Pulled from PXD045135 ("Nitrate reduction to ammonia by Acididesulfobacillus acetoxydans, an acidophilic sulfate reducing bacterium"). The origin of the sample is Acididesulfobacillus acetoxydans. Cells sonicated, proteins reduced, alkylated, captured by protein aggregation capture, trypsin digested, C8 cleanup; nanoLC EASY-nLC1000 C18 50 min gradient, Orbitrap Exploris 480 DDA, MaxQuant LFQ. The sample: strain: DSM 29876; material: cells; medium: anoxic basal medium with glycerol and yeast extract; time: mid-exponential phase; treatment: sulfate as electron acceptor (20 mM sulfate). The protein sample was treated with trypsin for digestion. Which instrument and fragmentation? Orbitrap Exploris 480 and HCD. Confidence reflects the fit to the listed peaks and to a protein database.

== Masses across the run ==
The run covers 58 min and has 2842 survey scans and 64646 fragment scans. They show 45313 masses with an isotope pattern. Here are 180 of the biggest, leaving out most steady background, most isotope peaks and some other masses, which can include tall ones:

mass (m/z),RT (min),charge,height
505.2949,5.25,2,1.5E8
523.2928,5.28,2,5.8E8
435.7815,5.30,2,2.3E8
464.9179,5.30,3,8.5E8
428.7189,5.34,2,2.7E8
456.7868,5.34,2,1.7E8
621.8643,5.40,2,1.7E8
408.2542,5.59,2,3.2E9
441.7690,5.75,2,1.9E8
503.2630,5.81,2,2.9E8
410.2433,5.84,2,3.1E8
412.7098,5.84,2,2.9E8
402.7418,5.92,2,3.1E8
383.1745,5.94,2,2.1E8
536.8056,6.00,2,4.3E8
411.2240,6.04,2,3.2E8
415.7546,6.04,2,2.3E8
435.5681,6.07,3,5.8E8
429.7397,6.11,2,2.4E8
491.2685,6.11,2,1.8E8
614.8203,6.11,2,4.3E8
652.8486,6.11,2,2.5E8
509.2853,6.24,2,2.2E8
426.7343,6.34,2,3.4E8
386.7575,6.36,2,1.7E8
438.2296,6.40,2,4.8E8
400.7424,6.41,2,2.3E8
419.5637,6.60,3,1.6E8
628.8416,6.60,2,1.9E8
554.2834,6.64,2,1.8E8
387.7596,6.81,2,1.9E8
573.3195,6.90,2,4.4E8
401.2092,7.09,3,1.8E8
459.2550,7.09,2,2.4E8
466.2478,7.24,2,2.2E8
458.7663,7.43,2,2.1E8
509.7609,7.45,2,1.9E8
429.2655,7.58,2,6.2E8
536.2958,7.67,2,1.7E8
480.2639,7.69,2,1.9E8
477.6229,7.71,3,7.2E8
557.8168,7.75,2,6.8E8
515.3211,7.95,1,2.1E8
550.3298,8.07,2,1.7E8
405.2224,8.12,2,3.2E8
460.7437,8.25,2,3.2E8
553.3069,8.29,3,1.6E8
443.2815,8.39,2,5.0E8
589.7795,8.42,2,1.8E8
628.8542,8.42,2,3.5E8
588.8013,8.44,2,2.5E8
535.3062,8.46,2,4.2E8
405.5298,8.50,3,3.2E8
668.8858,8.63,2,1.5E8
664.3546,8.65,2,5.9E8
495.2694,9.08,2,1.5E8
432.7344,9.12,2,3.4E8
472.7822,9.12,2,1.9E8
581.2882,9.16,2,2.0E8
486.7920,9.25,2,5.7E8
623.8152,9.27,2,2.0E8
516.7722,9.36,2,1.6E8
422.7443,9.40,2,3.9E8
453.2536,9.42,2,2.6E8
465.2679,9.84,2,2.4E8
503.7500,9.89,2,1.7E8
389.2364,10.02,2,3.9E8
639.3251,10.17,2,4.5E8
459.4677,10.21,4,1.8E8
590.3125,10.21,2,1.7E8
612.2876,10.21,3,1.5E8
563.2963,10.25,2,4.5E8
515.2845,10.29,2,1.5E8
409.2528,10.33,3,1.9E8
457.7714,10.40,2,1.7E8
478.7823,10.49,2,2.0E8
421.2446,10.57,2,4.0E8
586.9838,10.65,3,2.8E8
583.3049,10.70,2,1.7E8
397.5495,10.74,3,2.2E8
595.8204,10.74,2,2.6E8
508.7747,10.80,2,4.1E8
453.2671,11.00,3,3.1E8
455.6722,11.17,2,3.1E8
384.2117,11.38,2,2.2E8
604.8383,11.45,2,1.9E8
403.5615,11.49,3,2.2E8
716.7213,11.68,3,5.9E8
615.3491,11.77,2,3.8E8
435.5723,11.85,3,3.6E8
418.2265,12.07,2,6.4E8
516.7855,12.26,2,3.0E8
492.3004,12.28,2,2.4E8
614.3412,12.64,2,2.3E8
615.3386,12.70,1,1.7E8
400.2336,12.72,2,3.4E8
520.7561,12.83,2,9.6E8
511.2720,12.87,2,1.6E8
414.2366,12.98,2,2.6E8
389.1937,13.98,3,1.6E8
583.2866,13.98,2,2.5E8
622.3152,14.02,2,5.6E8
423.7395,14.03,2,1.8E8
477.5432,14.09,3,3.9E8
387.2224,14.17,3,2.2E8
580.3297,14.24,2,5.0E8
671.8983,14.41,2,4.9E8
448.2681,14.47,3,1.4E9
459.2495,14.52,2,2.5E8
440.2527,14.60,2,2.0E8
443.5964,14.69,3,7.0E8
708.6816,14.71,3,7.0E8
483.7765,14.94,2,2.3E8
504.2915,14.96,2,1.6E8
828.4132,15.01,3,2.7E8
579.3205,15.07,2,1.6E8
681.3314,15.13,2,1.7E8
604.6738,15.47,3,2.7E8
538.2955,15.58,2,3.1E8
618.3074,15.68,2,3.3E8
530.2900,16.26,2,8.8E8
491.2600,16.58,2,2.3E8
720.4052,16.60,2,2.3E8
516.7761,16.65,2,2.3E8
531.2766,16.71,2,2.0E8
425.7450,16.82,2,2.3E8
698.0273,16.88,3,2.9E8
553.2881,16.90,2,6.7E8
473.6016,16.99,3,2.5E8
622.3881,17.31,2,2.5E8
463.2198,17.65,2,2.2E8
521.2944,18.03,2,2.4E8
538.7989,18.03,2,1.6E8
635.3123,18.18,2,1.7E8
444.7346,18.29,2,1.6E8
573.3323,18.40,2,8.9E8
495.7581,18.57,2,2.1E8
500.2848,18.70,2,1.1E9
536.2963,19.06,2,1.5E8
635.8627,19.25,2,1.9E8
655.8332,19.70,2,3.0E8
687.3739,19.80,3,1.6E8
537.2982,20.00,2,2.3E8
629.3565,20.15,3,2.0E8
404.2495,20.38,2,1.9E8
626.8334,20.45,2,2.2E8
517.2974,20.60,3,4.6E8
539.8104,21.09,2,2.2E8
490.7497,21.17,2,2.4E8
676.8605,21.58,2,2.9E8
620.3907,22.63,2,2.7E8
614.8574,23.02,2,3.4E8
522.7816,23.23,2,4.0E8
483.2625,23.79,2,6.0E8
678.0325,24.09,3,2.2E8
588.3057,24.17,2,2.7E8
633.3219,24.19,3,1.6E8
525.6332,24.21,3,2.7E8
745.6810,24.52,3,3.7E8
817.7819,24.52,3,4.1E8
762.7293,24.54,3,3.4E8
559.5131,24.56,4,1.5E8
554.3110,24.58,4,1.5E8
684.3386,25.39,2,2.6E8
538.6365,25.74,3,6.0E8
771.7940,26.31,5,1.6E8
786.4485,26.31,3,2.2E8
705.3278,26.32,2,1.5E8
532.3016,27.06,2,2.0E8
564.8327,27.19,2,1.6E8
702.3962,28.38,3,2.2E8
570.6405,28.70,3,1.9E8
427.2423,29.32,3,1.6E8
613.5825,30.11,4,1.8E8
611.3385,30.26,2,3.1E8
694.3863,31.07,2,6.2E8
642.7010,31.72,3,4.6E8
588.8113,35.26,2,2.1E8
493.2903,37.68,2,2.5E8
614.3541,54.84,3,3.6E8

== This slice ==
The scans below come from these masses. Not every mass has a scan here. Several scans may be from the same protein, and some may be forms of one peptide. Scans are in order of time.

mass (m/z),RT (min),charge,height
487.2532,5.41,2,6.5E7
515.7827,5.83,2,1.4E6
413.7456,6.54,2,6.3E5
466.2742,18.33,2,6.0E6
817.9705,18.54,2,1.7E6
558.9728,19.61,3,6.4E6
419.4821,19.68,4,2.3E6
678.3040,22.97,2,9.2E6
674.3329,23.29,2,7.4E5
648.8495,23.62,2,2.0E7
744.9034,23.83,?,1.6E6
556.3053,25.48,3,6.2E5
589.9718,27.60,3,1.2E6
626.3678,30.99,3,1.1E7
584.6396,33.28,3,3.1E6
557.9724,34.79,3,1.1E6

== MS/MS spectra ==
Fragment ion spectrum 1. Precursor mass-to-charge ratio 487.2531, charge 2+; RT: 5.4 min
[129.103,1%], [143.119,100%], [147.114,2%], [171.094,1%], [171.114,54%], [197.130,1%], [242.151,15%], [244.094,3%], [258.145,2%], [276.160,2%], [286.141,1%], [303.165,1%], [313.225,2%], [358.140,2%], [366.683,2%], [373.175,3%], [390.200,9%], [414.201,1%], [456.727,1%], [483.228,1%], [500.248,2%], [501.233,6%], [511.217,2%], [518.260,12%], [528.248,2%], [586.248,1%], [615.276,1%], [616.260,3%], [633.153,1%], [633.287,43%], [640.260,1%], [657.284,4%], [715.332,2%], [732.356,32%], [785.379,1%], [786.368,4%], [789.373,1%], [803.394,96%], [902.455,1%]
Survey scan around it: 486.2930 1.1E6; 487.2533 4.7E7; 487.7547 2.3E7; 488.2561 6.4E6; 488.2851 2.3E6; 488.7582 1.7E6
Fragment matches: 147.114 y1 +K, 276.160 y2 +E, 390.200 y3 +N, 518.260 y4 +Q, 633.287 y5 +D, 732.356 y6 +V, 366.683 y6^2, 803.394 y7 +A, 902.455 y8 +V, 171.114 b2 +AV, 242.151 b3 +A, 129.103 y1-18, 258.145 y2-18, 373.175 y3-17, 500.248 y4-18, 501.233 y4-17, 615.276 y5-18, 616.260 y5-17, 715.332 y6-17, 785.379 y7-18, 786.368 y7-17, 143.119 a2, 244.094 internal DQ, 286.141 internal AVD, 358.140 internal DQN, 414.201 internal AVDQ
Leading candidate: AVAVDQNEK
P(correct): 99%

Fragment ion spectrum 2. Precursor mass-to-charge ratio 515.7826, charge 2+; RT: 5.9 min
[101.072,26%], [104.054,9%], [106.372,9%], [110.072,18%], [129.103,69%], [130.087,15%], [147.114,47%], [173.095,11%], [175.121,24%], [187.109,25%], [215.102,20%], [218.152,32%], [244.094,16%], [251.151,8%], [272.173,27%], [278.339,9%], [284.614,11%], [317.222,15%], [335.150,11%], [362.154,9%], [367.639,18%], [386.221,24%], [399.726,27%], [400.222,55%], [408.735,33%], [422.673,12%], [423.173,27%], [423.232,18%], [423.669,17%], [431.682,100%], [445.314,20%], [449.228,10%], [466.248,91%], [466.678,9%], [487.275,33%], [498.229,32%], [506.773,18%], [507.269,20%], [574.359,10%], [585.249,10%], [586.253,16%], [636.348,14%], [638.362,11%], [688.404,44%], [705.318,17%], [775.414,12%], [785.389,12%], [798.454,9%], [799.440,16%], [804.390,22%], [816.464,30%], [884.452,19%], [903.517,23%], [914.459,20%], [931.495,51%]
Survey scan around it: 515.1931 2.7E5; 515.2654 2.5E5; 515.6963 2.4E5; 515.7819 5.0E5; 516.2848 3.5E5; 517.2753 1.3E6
Fragment matches: 147.114 y1 +K, 218.152 y2 +A, 317.222 y3 +V, 445.314 y4 +K, 574.359 y5 +E, 688.404 y6 +N, 816.464 y7 +Q, 408.735 y7^2, 931.495 y8 +D, 466.248 y8^2, 215.102 b2 +VD, 586.253 b5 +QNE, 884.452 b8 +KVA, 129.103 y1-18, 130.087 y1-17, 798.454 y7-18, 799.440 y7-17, 399.726 y7-18^2, 400.222 y7-17^2, 914.459 y8-17, 187.109 a2, 506.773 prec-18^2, 507.269 prec-17^2, 244.094 internal DQ, 101.072 immonium Q
Leading candidate: VDQNEKVAK
P(correct): 99%

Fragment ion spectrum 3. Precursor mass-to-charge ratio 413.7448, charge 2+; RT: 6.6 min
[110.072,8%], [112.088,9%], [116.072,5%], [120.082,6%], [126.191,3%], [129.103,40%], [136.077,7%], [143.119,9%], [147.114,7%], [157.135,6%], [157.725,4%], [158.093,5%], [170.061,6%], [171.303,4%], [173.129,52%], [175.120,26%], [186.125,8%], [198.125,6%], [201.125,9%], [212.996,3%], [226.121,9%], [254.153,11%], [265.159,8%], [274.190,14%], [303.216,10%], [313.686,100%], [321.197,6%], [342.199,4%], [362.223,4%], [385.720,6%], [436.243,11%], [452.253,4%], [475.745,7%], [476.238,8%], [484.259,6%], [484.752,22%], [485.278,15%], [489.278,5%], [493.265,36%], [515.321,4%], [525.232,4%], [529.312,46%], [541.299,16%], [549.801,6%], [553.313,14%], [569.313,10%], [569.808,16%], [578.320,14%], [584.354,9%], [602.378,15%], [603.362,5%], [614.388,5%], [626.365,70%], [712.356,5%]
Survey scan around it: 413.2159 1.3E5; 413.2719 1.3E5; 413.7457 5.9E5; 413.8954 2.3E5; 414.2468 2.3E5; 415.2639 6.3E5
Fragment matches: 175.120 y1 +R, 303.216 y2 +K, 529.312 y4 +PE, 265.159 y4^2, 626.365 y5 +P, 313.686 y5^2, 201.125 b2 +SL, 158.093 y1-17, 173.129 a2, 452.253 internal PPEK, 112.088 immonium R-17
Leading candidate: SLPPEKR
P(correct): 75%

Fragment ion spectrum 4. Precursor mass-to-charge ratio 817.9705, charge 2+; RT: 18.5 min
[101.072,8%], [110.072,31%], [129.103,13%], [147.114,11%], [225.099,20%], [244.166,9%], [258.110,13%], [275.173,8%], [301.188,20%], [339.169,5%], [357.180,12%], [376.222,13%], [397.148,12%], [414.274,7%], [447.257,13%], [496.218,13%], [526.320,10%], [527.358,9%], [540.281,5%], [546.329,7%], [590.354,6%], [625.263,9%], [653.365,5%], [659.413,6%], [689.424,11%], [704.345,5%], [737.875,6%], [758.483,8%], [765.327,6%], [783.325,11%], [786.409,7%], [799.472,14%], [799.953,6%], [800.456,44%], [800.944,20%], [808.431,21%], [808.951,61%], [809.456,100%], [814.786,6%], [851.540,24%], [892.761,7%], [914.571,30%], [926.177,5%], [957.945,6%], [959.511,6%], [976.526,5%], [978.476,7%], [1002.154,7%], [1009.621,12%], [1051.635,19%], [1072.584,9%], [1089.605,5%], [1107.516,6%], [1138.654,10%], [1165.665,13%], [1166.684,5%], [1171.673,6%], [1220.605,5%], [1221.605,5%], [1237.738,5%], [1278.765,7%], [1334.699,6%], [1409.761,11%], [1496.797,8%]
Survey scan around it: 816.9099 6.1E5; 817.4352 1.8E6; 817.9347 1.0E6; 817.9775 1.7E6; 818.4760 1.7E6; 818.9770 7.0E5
Fragment matches: 147.114 y1 +K, 275.173 y3 +GA, 376.222 y4 +T, 447.257 y5 +A, 546.329 y6 +V, 659.413 y7 +I, 758.483 y8 +V, 914.571 y10 +GV, 1051.635 y11 +H, 526.320 y11^2, 1165.665 y12 +N, 1278.765 y13 +L, 689.424 y14^2 +V, 258.110 b2 +QE, 357.180 b3 +V, 976.526 b9, 1089.605 b10 +I, 129.103 y1-18, 339.169 b3-18, 704.345 b6-17, 959.511 b9-17, 1072.584 b10-17, 101.072 a1, 809.456 prec-17^2, 110.072 immonium H
Leading candidate: QEVLNHGVVIVATGAK
P(correct): 99%

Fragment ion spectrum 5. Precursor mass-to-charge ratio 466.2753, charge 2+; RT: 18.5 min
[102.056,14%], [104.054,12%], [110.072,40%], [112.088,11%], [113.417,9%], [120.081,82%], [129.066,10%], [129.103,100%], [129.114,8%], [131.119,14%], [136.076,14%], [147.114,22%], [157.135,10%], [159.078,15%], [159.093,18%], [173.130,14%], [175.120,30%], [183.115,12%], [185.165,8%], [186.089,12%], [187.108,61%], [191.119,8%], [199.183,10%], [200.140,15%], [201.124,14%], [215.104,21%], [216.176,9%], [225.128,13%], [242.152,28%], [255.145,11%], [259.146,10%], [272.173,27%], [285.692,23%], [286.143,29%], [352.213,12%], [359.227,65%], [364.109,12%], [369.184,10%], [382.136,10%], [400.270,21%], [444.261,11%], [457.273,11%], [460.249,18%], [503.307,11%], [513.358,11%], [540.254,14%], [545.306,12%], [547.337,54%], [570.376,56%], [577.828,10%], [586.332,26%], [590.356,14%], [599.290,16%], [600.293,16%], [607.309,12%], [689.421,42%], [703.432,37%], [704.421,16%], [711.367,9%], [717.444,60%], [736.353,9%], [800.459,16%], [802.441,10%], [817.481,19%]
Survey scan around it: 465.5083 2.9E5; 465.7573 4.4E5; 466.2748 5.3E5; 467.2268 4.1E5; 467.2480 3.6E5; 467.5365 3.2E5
Fragment matches: 175.120 y1 +R, 272.173 y2 +P, 400.270 y3 +K, 513.358 y4 +L, 570.376 y5 +G, 285.692 y5^2, 717.444 y6 +F, 359.227 y6^2, 215.104 b2 +DV, 255.145 y2-17, 187.108 a2, 457.273 prec-18^2, 112.088 immonium R-17, 120.081 immonium F, 129.114 immonium R
Leading candidate: DVFGLKPR
P(correct): 99%

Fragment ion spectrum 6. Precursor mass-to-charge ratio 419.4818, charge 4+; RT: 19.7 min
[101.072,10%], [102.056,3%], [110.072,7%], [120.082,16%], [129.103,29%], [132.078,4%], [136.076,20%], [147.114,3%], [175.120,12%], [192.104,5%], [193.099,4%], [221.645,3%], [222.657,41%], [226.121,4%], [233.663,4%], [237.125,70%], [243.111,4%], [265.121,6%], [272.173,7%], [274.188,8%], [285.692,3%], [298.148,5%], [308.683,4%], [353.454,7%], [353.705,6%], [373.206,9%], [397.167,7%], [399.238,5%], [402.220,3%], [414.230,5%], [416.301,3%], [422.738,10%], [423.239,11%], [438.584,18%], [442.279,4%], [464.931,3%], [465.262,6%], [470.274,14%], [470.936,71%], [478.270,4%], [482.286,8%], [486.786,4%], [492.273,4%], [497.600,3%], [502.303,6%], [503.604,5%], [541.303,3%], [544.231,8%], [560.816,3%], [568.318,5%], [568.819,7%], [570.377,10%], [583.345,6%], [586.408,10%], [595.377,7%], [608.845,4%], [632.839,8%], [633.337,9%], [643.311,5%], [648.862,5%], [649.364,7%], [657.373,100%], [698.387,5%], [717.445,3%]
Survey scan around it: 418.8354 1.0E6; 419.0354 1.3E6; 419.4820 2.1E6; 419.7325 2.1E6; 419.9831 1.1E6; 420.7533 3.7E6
Compared with scan 5, the neutral mass is about 743.36 Da heavier. Recurring here: scan 5's y1, y2, y5, y5^2 and y6.
Fragment matches: 175.120 y1 +R, 272.173 y2 +P, 570.377 y5 +GLK, 285.692 y5^2, 717.445 y6 +F, 608.845 y10^2, 657.373 y11^2 +P, 438.584 y11^3, 470.936 y12^3 +P, 353.454 y12^4, 265.121 b2 +TY, 648.862 y11-17^2, 237.125 a2, 102.056 immonium E, 120.082 immonium F, 136.076 immonium Y, 353.705 y12^4 iso1, 649.364 y11-17^2 iso1
Leading candidate: TYPPERDVFGLKPR
P(correct): 99%

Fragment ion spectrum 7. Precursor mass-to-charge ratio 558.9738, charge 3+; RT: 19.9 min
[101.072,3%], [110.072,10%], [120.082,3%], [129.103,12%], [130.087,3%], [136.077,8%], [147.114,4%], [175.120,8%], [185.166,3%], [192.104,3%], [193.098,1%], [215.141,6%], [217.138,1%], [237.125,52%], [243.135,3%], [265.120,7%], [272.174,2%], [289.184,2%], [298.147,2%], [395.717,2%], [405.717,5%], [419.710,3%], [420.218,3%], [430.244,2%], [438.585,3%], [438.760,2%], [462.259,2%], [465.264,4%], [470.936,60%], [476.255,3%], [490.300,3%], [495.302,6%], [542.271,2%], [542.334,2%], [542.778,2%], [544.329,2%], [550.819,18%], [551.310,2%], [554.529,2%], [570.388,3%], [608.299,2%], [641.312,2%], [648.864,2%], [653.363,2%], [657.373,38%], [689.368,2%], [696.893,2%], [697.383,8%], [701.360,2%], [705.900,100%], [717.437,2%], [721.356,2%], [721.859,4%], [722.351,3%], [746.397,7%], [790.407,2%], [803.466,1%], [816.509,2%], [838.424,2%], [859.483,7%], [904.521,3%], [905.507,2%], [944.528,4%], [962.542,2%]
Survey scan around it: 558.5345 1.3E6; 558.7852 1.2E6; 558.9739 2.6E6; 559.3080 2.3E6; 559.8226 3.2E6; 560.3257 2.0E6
The same neutral mass as scan 6, at another charge and at about the same time. Recurring here: scan 6's b2, y1, y2, y6, y11^2, y11^3 and y12^3.
Fragment matches: 175.120 y1 +R, 272.174 y2 +P, 717.437 y6, 816.509 y7 +V, 544.329 y9^2 +RD, 657.373 y11^2 +PE, 438.585 y11^3, 705.900 y12^2 +P, 470.936 y12^3, 265.120 b2 +TY, 648.864 y11-17^2, 696.893 y12-18^2, 697.383 y12-17^2, 237.125 a2, 120.082 immonium F, 136.077 immonium Y
Leading candidate: TYPPERDVFGLKPR
P(correct): 99%
Likely co-fragmented peptide: SGIGRETHLMMLDHYSQKK, charge 4, m/z 558.53; its peaks: 147.114 y1, 490.300 y4, 653.363 y5, 701.360 b7, 838.424 b8

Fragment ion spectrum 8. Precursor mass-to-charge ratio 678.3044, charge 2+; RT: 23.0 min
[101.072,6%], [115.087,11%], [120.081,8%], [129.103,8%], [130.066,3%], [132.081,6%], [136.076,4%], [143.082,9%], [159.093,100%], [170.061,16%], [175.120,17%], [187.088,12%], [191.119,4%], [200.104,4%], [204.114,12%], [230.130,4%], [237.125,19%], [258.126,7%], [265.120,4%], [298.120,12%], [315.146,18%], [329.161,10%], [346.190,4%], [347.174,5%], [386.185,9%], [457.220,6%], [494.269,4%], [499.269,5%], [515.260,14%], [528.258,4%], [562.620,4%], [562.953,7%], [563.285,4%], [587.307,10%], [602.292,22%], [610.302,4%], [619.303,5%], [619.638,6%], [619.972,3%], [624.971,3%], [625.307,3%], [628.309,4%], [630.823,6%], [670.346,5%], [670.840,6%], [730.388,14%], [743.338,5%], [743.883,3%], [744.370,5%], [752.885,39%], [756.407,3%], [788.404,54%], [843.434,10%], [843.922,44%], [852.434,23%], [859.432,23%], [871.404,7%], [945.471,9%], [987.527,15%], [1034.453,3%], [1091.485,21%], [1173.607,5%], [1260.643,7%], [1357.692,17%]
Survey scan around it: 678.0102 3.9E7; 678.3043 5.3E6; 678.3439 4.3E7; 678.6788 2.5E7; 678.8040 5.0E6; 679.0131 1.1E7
Fragment matches: 175.120 y1 +R, 743.338 y5, 871.404 y6 +Q, 1034.453 y7 +Y, 1091.485 y8 +G, 265.120 b2 +TY, 237.125 a2, 101.072 immonium Q, 120.081 immonium F, 136.076 immonium Y
Leading candidate: TYGYQEEFYR
P(correct): 90%
Likely co-fragmented peptide: AAWQAFPSWKEKSPQDR, charge 3, m/z 678.01; its peaks: 143.082 b2, 329.161 b3, 457.220 b4, 515.260 y4, 528.258 b5, 602.292 y5, 730.388 y6, 859.432 y7, 987.527 y8, 1173.607 y9, 1260.643 y10, 1357.692 y11

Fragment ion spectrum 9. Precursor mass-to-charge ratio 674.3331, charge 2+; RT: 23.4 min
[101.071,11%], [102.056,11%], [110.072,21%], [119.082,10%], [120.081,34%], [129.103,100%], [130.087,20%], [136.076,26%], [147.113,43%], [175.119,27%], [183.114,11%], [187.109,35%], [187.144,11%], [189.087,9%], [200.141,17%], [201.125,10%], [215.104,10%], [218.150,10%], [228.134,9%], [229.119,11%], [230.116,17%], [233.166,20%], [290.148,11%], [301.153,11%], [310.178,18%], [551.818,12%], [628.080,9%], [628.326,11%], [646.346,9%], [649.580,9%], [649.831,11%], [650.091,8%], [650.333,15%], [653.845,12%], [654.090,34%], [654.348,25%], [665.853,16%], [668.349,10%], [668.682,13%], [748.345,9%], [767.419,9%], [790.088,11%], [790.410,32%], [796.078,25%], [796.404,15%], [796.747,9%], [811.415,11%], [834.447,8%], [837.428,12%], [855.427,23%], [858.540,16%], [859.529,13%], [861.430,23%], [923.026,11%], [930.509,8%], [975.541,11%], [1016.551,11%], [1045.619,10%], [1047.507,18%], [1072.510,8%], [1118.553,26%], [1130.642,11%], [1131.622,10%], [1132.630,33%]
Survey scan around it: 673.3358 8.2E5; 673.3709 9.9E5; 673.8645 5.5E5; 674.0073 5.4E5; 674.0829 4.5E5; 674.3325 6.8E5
Fragment matches: 175.119 y1 +R, 748.345 y6, 861.430 y7 +L, 1047.507 y8 +W, 1118.553 y9 +A, 230.116 b2 +TQ, 301.153 b3 +A, 101.071 immonium Q, 102.056 immonium E
Leading candidate: TQAWLNEAQMR
P(correct): 90%

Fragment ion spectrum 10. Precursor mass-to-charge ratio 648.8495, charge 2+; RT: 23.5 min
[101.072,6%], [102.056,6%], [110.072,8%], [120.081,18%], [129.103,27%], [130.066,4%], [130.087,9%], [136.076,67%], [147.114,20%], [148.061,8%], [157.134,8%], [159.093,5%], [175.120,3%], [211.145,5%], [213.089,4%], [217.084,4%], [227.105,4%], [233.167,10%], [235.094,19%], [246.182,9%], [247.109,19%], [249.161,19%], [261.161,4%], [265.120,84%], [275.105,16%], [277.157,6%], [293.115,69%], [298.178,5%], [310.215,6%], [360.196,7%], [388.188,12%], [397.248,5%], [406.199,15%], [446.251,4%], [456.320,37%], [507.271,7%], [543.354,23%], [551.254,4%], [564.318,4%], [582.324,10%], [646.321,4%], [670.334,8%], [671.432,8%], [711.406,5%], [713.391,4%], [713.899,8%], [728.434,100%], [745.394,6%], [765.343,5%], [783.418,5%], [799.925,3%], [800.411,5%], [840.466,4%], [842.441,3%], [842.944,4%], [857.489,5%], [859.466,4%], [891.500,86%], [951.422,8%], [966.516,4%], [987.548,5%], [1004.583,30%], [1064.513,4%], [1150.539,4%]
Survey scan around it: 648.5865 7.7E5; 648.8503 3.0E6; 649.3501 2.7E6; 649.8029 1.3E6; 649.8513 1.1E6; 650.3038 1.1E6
Fragment matches: 147.114 y1 +K, 246.182 y2 +V, 456.320 y4 +PL, 543.354 y5 +S, 728.434 y7 +GQ, 891.500 y8 +Y, 446.251 y8^2, 1004.583 y9 +L, 293.115 b2 +EY, 406.199 b3 +L, 129.103 y1-18, 130.087 y1-17, 711.406 y7-17, 987.548 y9-17, 275.105 b2-18, 388.188 b3-18, 551.254 b4-18, 102.056 a1, 265.120 a2, 211.145 internal PL, 249.161 internal YL-28, 277.157 internal YL, 298.178 internal SPL, 310.215 internal PLV, 397.248 internal SPLV, 101.072 immonium Q, 136.076 immonium Y
Leading candidate: EYLYGQSPLVK
P(correct): 99%

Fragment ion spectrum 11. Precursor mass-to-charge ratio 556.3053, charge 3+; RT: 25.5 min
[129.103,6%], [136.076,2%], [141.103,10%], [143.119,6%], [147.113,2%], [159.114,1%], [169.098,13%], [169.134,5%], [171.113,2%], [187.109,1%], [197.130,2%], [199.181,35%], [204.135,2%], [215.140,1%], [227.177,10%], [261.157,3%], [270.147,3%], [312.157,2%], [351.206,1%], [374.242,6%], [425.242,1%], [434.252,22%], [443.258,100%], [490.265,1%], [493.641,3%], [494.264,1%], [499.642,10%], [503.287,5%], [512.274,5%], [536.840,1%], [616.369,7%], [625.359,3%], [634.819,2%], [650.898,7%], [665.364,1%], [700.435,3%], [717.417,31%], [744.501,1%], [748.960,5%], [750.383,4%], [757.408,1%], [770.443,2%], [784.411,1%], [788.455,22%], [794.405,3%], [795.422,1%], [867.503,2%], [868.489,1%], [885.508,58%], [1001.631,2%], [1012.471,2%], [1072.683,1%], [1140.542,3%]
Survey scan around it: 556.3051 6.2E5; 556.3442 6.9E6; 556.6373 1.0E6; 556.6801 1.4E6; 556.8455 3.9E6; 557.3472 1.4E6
Fragment matches: 490.265 y4, 750.383 y6 +PY, 1140.542 y9 +FQD, 634.819 y10^2 +K, 494.264 y12^3 +LV, 784.411 y13^2 +S, 187.109 b2 +VS, 169.098 b2-18, 159.114 a2, 136.076 immonium Y
Leading candidate: VSLVKFQDPYESVR
P(correct): 90%
Likely co-fragmented peptide: LIPATLELGGK, charge 2, m/z 556.34; its peaks: 147.113 y1, 204.135 y2, 227.177 b2, 261.157 y3, 374.242 y4, 503.287 y5, 616.369 y6, 717.417 y7, 788.455 y8, 885.508 y9

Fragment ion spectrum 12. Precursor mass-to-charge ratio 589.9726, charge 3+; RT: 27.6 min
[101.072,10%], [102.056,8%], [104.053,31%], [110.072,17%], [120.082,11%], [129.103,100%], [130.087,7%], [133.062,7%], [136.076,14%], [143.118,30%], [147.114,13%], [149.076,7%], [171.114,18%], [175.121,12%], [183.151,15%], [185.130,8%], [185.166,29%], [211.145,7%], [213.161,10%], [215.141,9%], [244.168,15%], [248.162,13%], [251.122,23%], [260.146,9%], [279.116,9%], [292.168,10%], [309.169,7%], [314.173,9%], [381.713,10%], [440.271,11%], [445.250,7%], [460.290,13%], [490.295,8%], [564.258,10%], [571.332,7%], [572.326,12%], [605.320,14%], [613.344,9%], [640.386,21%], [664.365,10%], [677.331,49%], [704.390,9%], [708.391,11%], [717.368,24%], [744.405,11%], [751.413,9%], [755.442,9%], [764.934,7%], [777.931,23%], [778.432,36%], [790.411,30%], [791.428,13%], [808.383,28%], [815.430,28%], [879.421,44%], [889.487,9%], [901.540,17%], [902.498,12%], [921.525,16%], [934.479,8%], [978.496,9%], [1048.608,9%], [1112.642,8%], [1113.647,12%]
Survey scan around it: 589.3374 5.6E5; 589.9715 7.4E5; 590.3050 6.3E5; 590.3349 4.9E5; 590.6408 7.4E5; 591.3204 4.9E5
Fragment matches: 133.062 y1 +N, 564.258 y4 +RQM(ox), 808.383 y6 +ML, 879.421 y7 +A, 978.496 y8 +V, 677.331 b6, 790.411 b7 +I, 889.487 b8 +V, 445.250 b8^2, 613.344 y5-64, 815.430 y7-64, 101.072 immonium Q, 102.056 immonium E, 104.053 immonium M, 120.082 immonium F
Leading candidate: GFKSEQIVAMLRQM(ox)N
P(correct): 85%
Likely co-fragmented peptide: AVMKPIPTLYKPLPTVDLETK, charge 4, m/z 589.34; its peaks: 147.114 y1, 171.114 b2, 248.162 y2, 490.295 y4, 605.320 y5, 640.386 b6, 704.390 y6

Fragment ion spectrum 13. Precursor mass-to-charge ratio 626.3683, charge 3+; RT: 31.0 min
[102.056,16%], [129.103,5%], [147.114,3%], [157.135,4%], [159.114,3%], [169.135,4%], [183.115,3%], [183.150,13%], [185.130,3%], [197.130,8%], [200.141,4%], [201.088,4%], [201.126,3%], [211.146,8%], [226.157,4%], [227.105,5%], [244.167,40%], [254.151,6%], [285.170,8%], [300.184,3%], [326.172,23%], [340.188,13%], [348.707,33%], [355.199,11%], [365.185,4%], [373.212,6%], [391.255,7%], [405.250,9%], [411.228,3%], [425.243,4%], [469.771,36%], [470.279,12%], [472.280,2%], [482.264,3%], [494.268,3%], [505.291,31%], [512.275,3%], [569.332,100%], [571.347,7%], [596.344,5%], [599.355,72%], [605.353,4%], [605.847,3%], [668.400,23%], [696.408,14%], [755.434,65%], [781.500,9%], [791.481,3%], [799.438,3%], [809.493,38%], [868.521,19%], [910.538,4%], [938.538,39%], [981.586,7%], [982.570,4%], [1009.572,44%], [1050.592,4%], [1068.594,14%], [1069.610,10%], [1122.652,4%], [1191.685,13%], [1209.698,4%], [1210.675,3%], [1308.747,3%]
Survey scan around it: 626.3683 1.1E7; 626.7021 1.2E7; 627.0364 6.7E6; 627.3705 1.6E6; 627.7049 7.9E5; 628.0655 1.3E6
Fragment matches: 147.114 y1 +K, 244.167 y2 +P, 373.212 y3 +E, 472.280 y4 +V, 569.332 y5 +P, 285.170 y5^2, 668.400 y6 +V, 755.434 y7 +S, 868.521 y8 +L, 470.279 y9^2 +A, 1068.594 y10 +E, 599.355 b5, 300.184 b5^2, 696.408 b6 +P, 348.707 b6^2, 809.493 b7 +I, 405.250 b7^2, 938.538 b8 +E, 469.771 b8^2, 1009.572 b9 +A, 505.291 b9^2, 1122.652 b10 +L, 1209.698 b11 +S, 605.353 b11^2, 1308.747 b12 +V, 129.103 y1-18, 226.157 y2-18, 355.199 y3-18, 1050.592 y10-18, 791.481 b7-18, 1191.685 b11-18, 596.344 b11-18^2, 781.500 a7, 910.538 a8, 157.135 internal AL-28, 169.135 internal VP-28, 183.115 internal LS-18, 183.150 internal PI-28, 185.130 internal AL, 197.130 internal VP, 201.088 internal EA, 201.126 internal LS, 211.146 internal PI, 227.105 internal EP, 326.172 internal PVE, 340.188 internal LEP, 411.228 internal PIEA, 425.243 internal VPVE, 102.056 immonium E
Leading candidate: SRLLEPIEALSVPVEPK
P(correct): 99%

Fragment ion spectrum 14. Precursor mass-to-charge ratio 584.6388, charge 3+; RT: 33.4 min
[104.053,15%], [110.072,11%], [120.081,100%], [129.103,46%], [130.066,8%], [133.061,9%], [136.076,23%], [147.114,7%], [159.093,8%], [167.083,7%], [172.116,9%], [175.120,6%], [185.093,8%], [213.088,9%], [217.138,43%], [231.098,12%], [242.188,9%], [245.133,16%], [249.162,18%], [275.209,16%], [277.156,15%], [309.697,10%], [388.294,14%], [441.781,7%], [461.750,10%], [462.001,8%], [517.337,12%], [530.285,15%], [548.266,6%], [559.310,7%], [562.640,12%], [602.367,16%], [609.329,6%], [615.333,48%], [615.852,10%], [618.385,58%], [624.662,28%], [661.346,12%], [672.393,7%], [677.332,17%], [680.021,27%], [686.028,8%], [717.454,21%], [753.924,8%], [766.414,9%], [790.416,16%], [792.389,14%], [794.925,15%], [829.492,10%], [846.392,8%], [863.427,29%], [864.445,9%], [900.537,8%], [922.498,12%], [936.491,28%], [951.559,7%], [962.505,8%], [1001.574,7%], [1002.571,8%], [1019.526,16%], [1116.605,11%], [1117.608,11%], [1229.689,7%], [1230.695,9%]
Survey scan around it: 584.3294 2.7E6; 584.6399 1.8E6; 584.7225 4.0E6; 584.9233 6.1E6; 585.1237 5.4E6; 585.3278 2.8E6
Compared with scan 12, the neutral mass is about 16.00 Da lighter. Shared peaks include scan 12's b6, b7 and y1. Shifted by that mass: that scan's y4 to 548.266, y6 to 792.389, y7 to 863.427, y8 to 962.505.
Fragment matches: 133.061 y1 +N, 548.266 y4 +RQM, 661.346 y5 +L, 792.389 y6 +M, 863.427 y7 +A, 962.505 y8 +V, 677.332 b6, 790.416 b7 +I, 846.392 y7-17, 104.053 immonium M, 120.081 immonium F
Leading candidate: GFKSEQIVAMLRQMN
P(correct): 99%
Likely co-fragmented peptide: MLYLLDTANLADIKR, charge 3, m/z 584.00; its peaks: 175.120 y1, 245.133 b2, 602.367 y5, 829.492 y7, 900.537 y8, 1001.574 y9, 1116.605 y10, 1229.689 y11

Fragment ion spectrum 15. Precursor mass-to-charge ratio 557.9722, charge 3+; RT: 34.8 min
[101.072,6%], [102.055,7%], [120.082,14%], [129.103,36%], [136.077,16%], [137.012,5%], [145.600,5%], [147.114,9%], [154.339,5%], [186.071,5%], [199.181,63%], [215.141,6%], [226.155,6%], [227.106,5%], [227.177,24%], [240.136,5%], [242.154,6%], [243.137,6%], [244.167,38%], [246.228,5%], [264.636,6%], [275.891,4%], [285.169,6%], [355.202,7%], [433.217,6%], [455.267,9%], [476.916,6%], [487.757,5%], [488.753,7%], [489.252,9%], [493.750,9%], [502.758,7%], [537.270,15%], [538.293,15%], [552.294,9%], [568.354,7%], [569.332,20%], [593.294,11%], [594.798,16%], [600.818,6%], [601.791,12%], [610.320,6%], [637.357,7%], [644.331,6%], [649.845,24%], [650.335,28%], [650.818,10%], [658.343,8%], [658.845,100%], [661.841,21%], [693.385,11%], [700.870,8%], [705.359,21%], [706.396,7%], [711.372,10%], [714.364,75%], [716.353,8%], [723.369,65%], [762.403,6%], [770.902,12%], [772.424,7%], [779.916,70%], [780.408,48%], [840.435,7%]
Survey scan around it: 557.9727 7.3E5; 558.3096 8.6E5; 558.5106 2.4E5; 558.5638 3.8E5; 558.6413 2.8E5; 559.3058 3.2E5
Against scan 13, this peptide measures about 205.19 Da lighter. Shared peaks include that scan's y1, y2, y5 and y5^2.
Fragment matches: 147.114 y1 +K, 244.167 y2 +P, 569.332 y5 +PVE, 285.169 y5^2, 610.320 y11^2, 658.845 y12^2 +P, 723.369 y13^2 +E, 779.916 y14^2 +L, 227.177 b2 +LL, 129.103 y1-18, 226.155 y2-18, 355.202 y3-18, 649.845 y12-18^2, 650.335 y12-17^2, 714.364 y13-18^2, 770.902 y14-18^2, 199.181 a2, 552.294 prec-17^3, 215.141 internal LE-28, 227.106 internal EP, 243.137 internal LE, 102.055 immonium E
Leading candidate: LLEPIEALSVPVEPK, carrying a calcium ion in place of two protons (+37.947 Da) at an undetermined site
P(correct): 90%

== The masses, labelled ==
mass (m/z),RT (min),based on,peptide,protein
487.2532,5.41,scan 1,AVAVDQNEK,"Dihydroprymidine dehydrogenase domain II, 4Fe-4S cluster (A0A8S0WRH5)"
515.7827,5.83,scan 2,VDQNEKVAK,"Dihydroprymidine dehydrogenase domain II, 4Fe-4S cluster (A0A8S0WRH5)"
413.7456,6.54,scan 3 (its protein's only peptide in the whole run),SLPPEKR (uncertain),"precorrin-2 dehydrogenase (A0A8S0XXH9), if the peptide is right (rests on one peptide)"
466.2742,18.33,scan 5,DVFGLKPR,"Dihydroprymidine dehydrogenase domain II, 4Fe-4S cluster (A0A8S0WRH5)"
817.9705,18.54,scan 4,QEVLNHGVVIVATGAK,"Dihydroprymidine dehydrogenase domain II, 4Fe-4S cluster (A0A8S0WRH5)"
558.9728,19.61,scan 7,TYPPERDVFGLKPR,"Dihydroprymidine dehydrogenase domain II, 4Fe-4S cluster (A0A8S0WRH5)"
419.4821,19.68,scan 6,TYPPERDVFGLKPR,"Dihydroprymidine dehydrogenase domain II, 4Fe-4S cluster (A0A8S0WRH5)"
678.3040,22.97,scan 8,TYGYQEEFYR,"Dihydroprymidine dehydrogenase domain II, 4Fe-4S cluster (A0A8S0WRH5)"
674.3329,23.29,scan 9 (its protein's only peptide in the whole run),TQAWLNEAQMR,Stage II sporulation protein D (A0A8S0WDZ9) (rests on one peptide)
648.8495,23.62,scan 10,EYLYGQSPLVK,"Dihydroprymidine dehydrogenase domain II, 4Fe-4S cluster (A0A8S0WRH5)"
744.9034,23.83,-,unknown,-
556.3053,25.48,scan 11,VSLVKFQDPYESVR,DUF362 domain-containing protein (A0A8S0WFN9)
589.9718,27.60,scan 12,GFKSEQIVAMLRQM(ox)N,"Dihydroprymidine dehydrogenase domain II, 4Fe-4S cluster (A0A8S0WRH5)"
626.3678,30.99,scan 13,SRLLEPIEALSVPVEPK,"Dihydroprymidine dehydrogenase domain II, 4Fe-4S cluster (A0A8S0WRH5)"
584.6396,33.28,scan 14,GFKSEQIVAMLRQMN,"Dihydroprymidine dehydrogenase domain II, 4Fe-4S cluster (A0A8S0WRH5)"
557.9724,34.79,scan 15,"LLEPIEALSVPVEPK, carrying a calcium ion in place of two protons (+37.947 Da) at an undetermined site","Dihydroprymidine dehydrogenase domain II, 4Fe-4S cluster (A0A8S0WRH5)"

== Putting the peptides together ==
- Scans 1, 2, 4, 5, 6, 7, 8, 10, 12, 13, 14 and 15: 10 peptides of Dihydroprymidine dehydrogenase domain II, 4Fe-4S cluster (DEACI_4127, A0A8S0WRH5). These scans cover residues 908-921, 1045-1061, 1155-1170, 1176-1186, 1257-1266, 1421-1432 and 1457-1471 of its 1471 residues.